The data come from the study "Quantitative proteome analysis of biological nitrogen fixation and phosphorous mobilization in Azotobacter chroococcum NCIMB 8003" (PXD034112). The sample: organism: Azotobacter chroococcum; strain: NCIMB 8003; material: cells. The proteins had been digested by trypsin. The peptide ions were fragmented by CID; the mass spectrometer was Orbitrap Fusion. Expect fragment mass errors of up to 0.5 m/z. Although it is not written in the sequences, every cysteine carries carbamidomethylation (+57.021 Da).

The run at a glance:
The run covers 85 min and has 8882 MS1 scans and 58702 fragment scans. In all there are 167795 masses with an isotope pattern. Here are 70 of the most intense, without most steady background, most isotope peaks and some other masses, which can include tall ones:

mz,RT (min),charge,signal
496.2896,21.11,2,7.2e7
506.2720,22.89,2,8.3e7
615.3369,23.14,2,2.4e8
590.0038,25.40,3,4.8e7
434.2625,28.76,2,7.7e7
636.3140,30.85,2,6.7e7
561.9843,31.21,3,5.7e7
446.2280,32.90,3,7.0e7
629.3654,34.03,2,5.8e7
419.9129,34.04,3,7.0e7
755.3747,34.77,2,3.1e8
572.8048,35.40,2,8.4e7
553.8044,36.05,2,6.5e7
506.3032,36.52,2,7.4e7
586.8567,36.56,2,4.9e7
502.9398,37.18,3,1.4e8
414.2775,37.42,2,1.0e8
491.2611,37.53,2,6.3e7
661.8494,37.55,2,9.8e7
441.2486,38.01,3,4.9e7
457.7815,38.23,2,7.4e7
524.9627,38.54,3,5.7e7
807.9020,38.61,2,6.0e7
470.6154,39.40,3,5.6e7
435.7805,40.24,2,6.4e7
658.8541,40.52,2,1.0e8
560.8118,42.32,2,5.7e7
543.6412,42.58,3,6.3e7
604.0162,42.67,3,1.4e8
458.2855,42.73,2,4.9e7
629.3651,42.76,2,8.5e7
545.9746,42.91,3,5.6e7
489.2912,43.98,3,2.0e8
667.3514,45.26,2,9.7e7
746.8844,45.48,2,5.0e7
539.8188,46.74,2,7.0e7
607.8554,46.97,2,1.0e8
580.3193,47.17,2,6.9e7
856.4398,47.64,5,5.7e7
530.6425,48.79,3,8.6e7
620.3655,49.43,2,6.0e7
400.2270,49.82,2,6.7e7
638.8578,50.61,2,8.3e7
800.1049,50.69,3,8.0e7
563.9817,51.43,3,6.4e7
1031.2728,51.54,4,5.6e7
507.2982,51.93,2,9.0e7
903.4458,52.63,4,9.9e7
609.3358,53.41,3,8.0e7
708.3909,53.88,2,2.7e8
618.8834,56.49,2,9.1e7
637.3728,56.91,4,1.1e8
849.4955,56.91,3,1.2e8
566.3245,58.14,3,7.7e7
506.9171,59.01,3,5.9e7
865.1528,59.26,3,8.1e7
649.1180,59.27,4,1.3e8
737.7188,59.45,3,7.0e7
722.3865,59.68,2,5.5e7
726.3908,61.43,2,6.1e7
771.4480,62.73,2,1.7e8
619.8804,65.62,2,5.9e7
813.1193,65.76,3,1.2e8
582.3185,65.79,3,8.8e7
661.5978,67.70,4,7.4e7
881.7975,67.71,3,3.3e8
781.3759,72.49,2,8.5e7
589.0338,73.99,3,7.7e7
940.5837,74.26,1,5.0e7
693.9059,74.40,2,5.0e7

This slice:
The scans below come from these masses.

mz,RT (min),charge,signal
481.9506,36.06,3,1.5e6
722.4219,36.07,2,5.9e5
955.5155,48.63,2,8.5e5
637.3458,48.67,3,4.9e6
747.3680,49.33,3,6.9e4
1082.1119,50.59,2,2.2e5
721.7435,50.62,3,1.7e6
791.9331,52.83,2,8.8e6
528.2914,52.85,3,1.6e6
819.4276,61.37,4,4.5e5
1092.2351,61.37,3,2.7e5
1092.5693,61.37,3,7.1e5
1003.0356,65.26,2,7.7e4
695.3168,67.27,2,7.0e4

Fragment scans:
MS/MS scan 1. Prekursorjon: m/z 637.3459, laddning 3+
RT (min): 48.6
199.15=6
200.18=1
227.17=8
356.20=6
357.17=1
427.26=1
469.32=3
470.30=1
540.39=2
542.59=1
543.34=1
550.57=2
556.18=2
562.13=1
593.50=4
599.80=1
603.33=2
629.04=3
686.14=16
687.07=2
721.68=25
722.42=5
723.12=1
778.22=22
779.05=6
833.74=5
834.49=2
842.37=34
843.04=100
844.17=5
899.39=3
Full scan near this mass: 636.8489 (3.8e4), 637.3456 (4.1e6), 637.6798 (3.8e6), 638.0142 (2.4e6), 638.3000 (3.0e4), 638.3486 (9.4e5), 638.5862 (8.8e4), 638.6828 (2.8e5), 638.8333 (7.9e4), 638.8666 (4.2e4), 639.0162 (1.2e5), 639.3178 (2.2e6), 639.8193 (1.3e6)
Fragment ions: 593.50: y13++; 629.04: y14++ +A; 686.14: y15++ +N; 721.68: y16++ +A; 778.22: y17++ +I; 842.37: y18++ +E; 899.39: y19++ +I; 227.17: b2+ +LI; 356.20: b3+ +E; 469.32: b4+ +I; 540.39: b5+ +A; 199.15: a2+; 357.17: b3+ isotope; 470.30: b4+ isotope
Best candidate: LIEIANATGADAISHGATGK [good, 90%]

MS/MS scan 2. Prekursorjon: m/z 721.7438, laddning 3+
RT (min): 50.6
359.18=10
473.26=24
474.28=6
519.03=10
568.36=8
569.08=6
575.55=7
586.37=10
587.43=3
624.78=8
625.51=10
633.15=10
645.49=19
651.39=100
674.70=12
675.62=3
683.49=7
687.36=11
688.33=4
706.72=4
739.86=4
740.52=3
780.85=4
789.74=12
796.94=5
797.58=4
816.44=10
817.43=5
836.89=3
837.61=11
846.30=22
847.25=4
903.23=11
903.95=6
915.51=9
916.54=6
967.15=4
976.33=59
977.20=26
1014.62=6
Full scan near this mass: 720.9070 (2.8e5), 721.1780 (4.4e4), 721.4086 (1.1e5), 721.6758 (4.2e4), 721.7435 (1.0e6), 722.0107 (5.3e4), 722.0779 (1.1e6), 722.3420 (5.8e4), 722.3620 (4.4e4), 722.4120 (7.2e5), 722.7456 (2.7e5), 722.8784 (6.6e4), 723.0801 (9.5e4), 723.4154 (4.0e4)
Fragment ions: 359.18: y3+ +PSR; 473.26: y4+ +N; 586.37: y5+ +L; 687.36: y6+ +T; 816.44: y7+ +E; 915.51: y8+ +V; 1014.62: y9+ +V; 976.33: y18++; 651.39: y18+++; 519.03: b10++; 575.55: b11++ +L; 624.78: b12++ +V; 674.70: b13++ +V; 789.74: b15++ +ET; 846.30: b16++ +L; 903.23: b17++ +N; 568.36: y5-H2O+; 967.15: y18-H2O++; 474.28: y4+ isotope; 587.43: y5+ isotope; 688.33: y6+ isotope; 817.43: y7+ isotope; 916.54: y8+ isotope
Best candidate: VIPGNRPSNTLVVETLNPSR [good, 90%]

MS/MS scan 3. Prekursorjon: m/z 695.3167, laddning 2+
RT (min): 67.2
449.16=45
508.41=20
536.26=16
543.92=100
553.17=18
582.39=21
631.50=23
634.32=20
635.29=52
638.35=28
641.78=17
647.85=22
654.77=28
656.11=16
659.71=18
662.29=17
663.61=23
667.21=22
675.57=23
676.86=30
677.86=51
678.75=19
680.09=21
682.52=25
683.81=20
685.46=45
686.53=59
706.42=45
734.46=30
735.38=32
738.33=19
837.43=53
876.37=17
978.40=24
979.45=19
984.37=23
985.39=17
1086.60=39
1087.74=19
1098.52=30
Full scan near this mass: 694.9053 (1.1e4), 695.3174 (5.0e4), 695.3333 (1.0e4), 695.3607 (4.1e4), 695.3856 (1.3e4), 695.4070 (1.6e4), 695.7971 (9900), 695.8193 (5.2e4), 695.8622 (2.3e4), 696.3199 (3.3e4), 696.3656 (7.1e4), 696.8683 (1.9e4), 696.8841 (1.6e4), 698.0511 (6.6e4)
Fragment ions: 449.16: y4+; 635.29: y5+ +W; 706.42: y6+ +A; 837.43: y7+ +M; 984.37: y8+ +F; 1098.52: y9+ +N; 631.50: y10++ +Y; 659.71: y11++ +G; 553.17: b5+; 536.26: b5-NH3+; 667.21: b6-NH3+; 738.33: b7-NH3+; 686.53: p-H2O++; 985.39: y8+ isotope
Best candidate: AGYNFMAWNMGK [firm, 99%]

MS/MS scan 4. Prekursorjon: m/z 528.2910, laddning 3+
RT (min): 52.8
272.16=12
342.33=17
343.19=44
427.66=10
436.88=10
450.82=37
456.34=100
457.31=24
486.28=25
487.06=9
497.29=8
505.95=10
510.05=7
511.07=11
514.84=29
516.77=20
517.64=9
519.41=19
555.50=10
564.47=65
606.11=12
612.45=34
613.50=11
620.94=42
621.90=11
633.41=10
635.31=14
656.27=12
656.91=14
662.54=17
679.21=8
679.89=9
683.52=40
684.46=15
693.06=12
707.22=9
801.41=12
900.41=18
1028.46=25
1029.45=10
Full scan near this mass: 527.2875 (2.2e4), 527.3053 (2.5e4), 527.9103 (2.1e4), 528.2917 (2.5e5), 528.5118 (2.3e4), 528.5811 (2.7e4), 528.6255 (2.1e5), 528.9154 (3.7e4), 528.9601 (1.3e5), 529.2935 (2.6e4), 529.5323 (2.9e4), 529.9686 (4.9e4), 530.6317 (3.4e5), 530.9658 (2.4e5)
Fragment ions: 272.16: y2+ +PR; 343.19: y3+ +A; 456.34: y4+ +I; 612.45: y6+ +GV; 683.52: y7+ +A; 342.33: y7++; 693.06: y14++; 801.41: b8+; 900.41: b9+ +V; 450.82: b9++; 486.28: b10++ +A; 1028.46: b11+ +G; 514.84: b11++; 564.47: b12++ +V; 620.94: b13++ +I; 656.27: b14++ +A; 505.95: y11++ or b11-H2O++; 555.50: y5+ or b12-H2O++; 457.31: y4+ isotope; 613.50: y6+ isotope; 684.46: y7+ isotope; 1029.45: b11+ isotope
Best candidate: VVVDCGNGVAGVIAPR [firm, 99%]

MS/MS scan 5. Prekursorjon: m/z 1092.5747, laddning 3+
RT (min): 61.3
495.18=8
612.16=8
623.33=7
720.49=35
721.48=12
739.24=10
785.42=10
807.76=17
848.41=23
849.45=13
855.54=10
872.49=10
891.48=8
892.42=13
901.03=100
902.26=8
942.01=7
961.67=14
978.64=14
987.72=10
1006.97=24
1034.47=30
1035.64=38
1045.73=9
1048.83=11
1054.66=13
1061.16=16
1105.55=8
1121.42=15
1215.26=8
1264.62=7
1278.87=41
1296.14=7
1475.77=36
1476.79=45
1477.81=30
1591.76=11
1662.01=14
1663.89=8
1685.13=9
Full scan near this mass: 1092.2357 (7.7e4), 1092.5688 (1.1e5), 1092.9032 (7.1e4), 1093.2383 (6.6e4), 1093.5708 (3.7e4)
Fragment ions: 623.33: y5+; 720.49: y6+ +P; 848.41: y7+ +Q; 1034.47: y9+ +SV; 1105.55: y10+ +A; 1475.77: y14+; 1662.01: y16+ +AD; 807.76: b15++; 901.03: b17++ +AD; 1006.97: b19++ +PD; 1121.42: b22++ +SAA; 1278.87: b25++ +SVQ; 855.54: b8-H2O+; 892.42: b17-H2O++ or b17-NH3++; 721.48: y6+ isotope; 849.45: y7+ isotope
Best candidate: TEETLAN(deam)LKKVESAVADPDSAASVQPAYVDR [fair, 75%]; alternatively TEETLANLKKVESAVADPDSAASVQPAYVDR via the M+1 peak [speculative, 15%]

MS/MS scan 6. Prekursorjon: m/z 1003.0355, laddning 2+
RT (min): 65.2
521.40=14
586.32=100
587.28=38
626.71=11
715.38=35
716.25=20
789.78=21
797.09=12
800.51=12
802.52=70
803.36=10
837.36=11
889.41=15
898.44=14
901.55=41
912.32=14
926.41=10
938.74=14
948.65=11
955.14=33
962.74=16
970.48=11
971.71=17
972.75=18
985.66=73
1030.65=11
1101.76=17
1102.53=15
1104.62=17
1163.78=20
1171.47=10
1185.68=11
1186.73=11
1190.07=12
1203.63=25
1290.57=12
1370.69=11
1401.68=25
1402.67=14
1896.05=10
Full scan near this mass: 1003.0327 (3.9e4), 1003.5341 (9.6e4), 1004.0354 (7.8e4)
Fragment ions: 586.32: y5+; 715.38: y6+ +E; 802.52: y7+ +S; 901.55: y8+ +V; 1171.47: y11+ +AAQ; 1370.69: y13+ +AQ; 1104.62: b11+; 1203.63: b12+ +V; 1290.57: b13+ +S; 1185.68: b12-H2O+; 1401.68: b14-H2O+; 587.28: y5+ isotope; 716.25: y6+ isotope; 803.36: y7+ isotope
Best candidate: YSIASLAQAAQVSEPTVNR [good, 90%]

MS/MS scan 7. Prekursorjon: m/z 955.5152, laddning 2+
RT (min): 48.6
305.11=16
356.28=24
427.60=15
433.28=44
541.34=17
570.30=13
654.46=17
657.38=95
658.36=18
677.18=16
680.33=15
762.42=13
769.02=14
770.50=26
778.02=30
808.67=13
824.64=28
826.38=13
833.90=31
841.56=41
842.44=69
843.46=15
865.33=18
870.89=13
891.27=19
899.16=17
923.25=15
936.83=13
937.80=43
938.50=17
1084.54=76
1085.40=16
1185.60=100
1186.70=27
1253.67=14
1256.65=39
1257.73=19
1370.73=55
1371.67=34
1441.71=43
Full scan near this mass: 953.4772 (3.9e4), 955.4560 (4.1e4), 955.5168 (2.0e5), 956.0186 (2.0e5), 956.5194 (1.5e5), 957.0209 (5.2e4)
The same neutral mass as scan 1, in a different charge state and at about the same time. Recurring here: scan 1's b3+, y17++, y18++ and y19++.
Fragment ions: 305.11: y3+ +TGK; 433.28: y5+ +GA; 570.30: y6+ +H; 657.38: y7+ +S; 770.50: y8+ +I; 841.56: y9+ +A; 1084.54: y12+ +GAD; 1185.60: y13+ +T; 1256.65: y14+ +A; 1370.73: y15+ +N; 1441.71: y16+ +A; 778.02: y17++ +I; 842.44: y18++ +E; 899.16: y19++ +I; 356.28: b3+ +LIE; 654.46: b6+ +IAN; 826.38: b8+ +AT; 1253.67: b13+; 938.50: y10-H2O+; 769.02: y17-H2O++; 658.36: y7+ isotope; 1085.40: y12+ isotope; 1186.70: y13+ isotope; 1257.73: y14+ isotope; 1371.67: y15+ isotope
Best candidate: LIEIANATGADAISHGATGK [firm, 99%]

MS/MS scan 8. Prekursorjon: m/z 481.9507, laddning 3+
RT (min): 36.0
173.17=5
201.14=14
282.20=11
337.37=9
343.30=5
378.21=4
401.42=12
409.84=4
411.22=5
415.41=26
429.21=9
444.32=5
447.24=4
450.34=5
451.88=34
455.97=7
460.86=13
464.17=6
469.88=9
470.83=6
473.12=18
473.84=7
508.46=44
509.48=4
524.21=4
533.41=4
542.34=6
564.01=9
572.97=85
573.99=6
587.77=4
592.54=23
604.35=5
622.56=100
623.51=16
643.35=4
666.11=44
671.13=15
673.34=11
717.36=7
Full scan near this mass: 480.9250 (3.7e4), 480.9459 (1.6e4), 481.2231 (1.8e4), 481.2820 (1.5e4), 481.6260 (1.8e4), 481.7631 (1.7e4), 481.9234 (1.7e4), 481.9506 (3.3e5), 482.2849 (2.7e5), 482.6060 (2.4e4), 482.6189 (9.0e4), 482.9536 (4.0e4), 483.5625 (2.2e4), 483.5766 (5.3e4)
Fragment ions: 673.34: y6+; 337.37: y6++; 401.42: y7++ +K; 451.88: y8++ +T; 508.46: y9++ +L; 572.97: y10++ +E; 622.56: y11++ +V; 415.41: y11+++; 666.11: y12++ +S; 201.14: b2+ +LS; 429.21: b4+ +VE; 542.34: b5+ +L; 643.35: b6+ +T; 564.01: y10-H2O++; 282.20: b3-H2O+; 411.22: b4-H2O+; 524.21: b5-H2O+; 173.17: a2+
Best candidate: LSVELTKPTQTAR [firm, 99%]

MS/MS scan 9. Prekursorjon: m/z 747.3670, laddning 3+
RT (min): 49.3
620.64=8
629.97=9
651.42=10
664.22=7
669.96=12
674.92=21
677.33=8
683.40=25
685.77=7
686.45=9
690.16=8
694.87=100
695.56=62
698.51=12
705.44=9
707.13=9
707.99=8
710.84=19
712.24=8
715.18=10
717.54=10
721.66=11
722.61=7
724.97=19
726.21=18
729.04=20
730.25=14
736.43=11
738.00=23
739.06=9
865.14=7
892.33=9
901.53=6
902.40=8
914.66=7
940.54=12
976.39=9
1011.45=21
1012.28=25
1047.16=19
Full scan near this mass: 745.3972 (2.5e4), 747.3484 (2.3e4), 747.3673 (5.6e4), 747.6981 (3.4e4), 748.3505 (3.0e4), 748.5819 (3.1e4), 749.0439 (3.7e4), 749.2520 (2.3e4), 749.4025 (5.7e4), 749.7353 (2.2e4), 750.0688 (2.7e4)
Fragment ions: none made
Best candidate: unassigned

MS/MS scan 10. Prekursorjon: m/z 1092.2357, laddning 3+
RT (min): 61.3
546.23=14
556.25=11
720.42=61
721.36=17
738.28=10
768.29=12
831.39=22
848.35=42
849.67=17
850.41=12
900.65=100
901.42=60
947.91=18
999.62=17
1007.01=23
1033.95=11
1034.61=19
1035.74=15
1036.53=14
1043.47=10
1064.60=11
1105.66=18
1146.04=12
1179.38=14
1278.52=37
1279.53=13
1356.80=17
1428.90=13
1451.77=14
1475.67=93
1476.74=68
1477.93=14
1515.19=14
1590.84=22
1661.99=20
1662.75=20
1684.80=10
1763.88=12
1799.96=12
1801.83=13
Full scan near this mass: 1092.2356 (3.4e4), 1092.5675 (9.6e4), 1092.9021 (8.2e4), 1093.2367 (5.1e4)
Fragment ions: 720.42: y6+; 848.35: y7+ +Q; 1034.61: y9+ +SV; 1105.66: y10+ +A; 1475.67: y14+; 1590.84: y15+ +D; 1661.99: y16+ +A; 1356.80: b12+; 1799.96: b17+; 900.65: b17++; 1007.01: b19++ +PD; 1278.52: b25++; 831.39: y16++ or y7-NH3+; 721.36: y6+ isotope; 1035.74: y9+ isotope; 1476.74: y14+ isotope
Best candidate: TEETLANLKKVESAVADPDSAASVQPAYVDR [good, 90%]

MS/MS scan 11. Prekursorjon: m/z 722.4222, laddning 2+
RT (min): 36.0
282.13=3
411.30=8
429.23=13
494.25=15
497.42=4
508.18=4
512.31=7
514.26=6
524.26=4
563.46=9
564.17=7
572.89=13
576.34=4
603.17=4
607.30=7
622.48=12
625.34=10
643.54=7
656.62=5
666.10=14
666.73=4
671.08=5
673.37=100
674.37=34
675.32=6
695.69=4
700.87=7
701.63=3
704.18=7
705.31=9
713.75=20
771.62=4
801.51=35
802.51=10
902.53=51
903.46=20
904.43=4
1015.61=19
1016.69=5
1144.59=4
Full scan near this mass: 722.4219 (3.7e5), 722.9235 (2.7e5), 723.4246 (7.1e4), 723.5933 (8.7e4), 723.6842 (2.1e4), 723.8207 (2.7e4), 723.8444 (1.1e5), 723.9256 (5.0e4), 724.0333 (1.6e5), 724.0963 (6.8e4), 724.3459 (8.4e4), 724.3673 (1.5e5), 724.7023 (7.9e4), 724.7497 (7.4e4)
The same neutral mass as scan 8, at another charge and at about the same time. Shared peaks include that scan's b4+, y6+, y10++, y11++ and y12++.
Fragment ions: 576.34: y5+; 673.37: y6+ +P; 801.51: y7+ +K; 902.53: y8+ +T; 1015.61: y9+ +L; 1144.59: y10+ +E; 572.89: y10++; 622.48: y11++ +V; 666.10: y12++ +S; 429.23: b4+; 771.62: b7+ +LTK; 282.13: b3-H2O+; 411.30: b4-H2O+; 524.26: b5-H2O+; 625.34: b6-H2O+; 514.26: a5+; 713.75: p-H2O++; 674.37: y6+ isotope; 802.51: y7+ isotope; 903.46: y8+ isotope; 1016.69: y9+ isotope
Best candidate: LSVELTKPTQTAR [firm, 99%]

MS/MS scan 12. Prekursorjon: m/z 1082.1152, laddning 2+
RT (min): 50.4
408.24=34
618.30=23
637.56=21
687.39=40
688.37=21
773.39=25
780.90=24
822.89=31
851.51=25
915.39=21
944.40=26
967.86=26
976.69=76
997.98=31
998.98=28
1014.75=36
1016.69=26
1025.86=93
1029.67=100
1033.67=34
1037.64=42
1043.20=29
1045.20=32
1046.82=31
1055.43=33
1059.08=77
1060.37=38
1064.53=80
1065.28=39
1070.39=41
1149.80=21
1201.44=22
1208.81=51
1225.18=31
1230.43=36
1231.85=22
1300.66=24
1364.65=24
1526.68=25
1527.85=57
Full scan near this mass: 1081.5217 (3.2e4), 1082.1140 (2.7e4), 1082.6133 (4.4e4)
The same neutral mass as scan 2, in a different charge state and at about the same time. Shared peaks include scan 2's y6+, y8+ and y9+.
Fragment ions: 687.39: y6+; 915.39: y8+ +VE; 1014.75: y9+ +V; 1526.68: y14+; 637.56: b6+; 1149.80: b11+; 1231.85: b12-NH3+; 688.37: y6+ isotope
Best candidate: VIPGNRPSNTLVVETLNPSR [tentative, 60%]

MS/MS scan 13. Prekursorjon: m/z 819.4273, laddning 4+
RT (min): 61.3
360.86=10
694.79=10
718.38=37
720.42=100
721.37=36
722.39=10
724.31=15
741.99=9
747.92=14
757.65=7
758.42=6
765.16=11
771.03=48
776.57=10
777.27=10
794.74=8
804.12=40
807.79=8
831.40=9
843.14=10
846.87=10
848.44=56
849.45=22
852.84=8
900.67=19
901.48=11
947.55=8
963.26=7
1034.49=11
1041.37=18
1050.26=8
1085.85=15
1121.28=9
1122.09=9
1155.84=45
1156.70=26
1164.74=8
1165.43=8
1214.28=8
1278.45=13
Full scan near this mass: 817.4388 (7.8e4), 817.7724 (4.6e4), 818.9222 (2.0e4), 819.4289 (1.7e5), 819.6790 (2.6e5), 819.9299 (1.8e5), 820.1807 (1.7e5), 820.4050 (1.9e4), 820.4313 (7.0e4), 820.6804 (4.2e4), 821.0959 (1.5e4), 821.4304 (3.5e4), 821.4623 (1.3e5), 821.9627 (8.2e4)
Same neutral mass as scan 10, at another charge and at about the same time. Recurring here: that scan's b17++, b25++, y6+, y7+ and y9+.
Fragment ions: 720.42: y6+; 360.86: y6++; 848.44: y7+ +Q; 947.55: y8+ +V; 1034.49: y9+ +S; 807.79: b15++; 843.14: b16++ +A; 900.67: b17++ +D; 1050.26: b20++ +PDS; 1085.85: b21++ +A; 724.31: b21+++; 1121.28: b22++ +A; 747.92: b22+++; 1164.74: b23++ +S; 1214.28: b24++ +V; 1278.45: b25++ +Q; 852.84: b25+++; 1155.84: b23-H2O++; 831.40: y16++ or y7-NH3+; 721.37: y6+ isotope; 849.45: y7+ isotope
Best candidate: TEETLANLKKVESAVADPDSAASVQPAYVDR [good, 90%]

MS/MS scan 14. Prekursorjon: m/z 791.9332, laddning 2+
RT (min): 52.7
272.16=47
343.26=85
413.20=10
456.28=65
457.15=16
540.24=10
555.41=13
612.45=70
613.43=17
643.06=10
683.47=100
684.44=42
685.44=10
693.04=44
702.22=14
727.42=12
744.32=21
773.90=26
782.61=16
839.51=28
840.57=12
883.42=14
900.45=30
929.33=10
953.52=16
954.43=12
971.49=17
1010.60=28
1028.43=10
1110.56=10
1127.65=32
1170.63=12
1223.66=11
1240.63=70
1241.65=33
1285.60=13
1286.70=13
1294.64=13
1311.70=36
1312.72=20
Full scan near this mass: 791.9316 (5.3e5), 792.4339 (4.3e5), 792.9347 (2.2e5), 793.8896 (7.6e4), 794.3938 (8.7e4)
The same neutral mass as scan 4, in a different charge state and at about the same time. Recurring here: scan 4's b9+, b11+, y2+, y3+, y4+, y6+, y7+ and y14++.
Fragment ions: 272.16: y2+ +PR; 343.26: y3+ +A; 456.28: y4+ +I; 555.41: y5+ +V; 612.45: y6+ +G; 683.47: y7+ +A; 782.61: y8+ +V; 839.51: y9+ +G; 1010.60: y11+ +GN; 1170.63: y12+ +C; 1285.60: y13+ +D; 693.04: y14++ +V; 413.20: b4+; 744.32: b7+ +CGN; 900.45: b9+ +GV; 971.49: b10+ +A; 1028.43: b11+ +G; 1127.65: b12+ +V; 1240.63: b13+ +I; 1311.70: b14+ +A; 727.42: b7-NH3+; 883.42: b9-NH3+; 1110.56: b12-NH3+; 1223.66: b13-NH3+; 1294.64: b14-NH3+; 953.52: y10+ or b10-H2O+; 457.15: y4+ isotope; 613.43: y6+ isotope; 684.44: y7+ isotope; 840.57: y9+ isotope; 1241.65: b13+ isotope; 1312.72: b14+ isotope
Best candidate: VVVDCGNGVAGVIAPR [firm, 99%]

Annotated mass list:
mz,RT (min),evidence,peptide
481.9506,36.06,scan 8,LSVELTKPTQTAR
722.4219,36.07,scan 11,LSVELTKPTQTAR
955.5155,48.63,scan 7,LIEIANATGADAISHGATGK
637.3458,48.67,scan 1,LIEIANATGADAISHGATGK
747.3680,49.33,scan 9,no label
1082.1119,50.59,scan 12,VIPGNRPSNTLVVETLNPSR (uncertain)
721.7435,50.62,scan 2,VIPGNRPSNTLVVETLNPSR
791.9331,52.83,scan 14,VVVDCGNGVAGVIAPR
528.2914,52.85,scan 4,VVVDCGNGVAGVIAPR
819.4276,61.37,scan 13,TEETLANLKKVESAVADPDSAASVQPAYVDR
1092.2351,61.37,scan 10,TEETLANLKKVESAVADPDSAASVQPAYVDR
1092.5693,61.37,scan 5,TEETLAN(deam)LKKVESAVADPDSAASVQPAYVDR (uncertain)
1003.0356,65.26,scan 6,YSIASLAQAAQVSEPTVNR
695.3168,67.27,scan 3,AGYNFMAWNMGK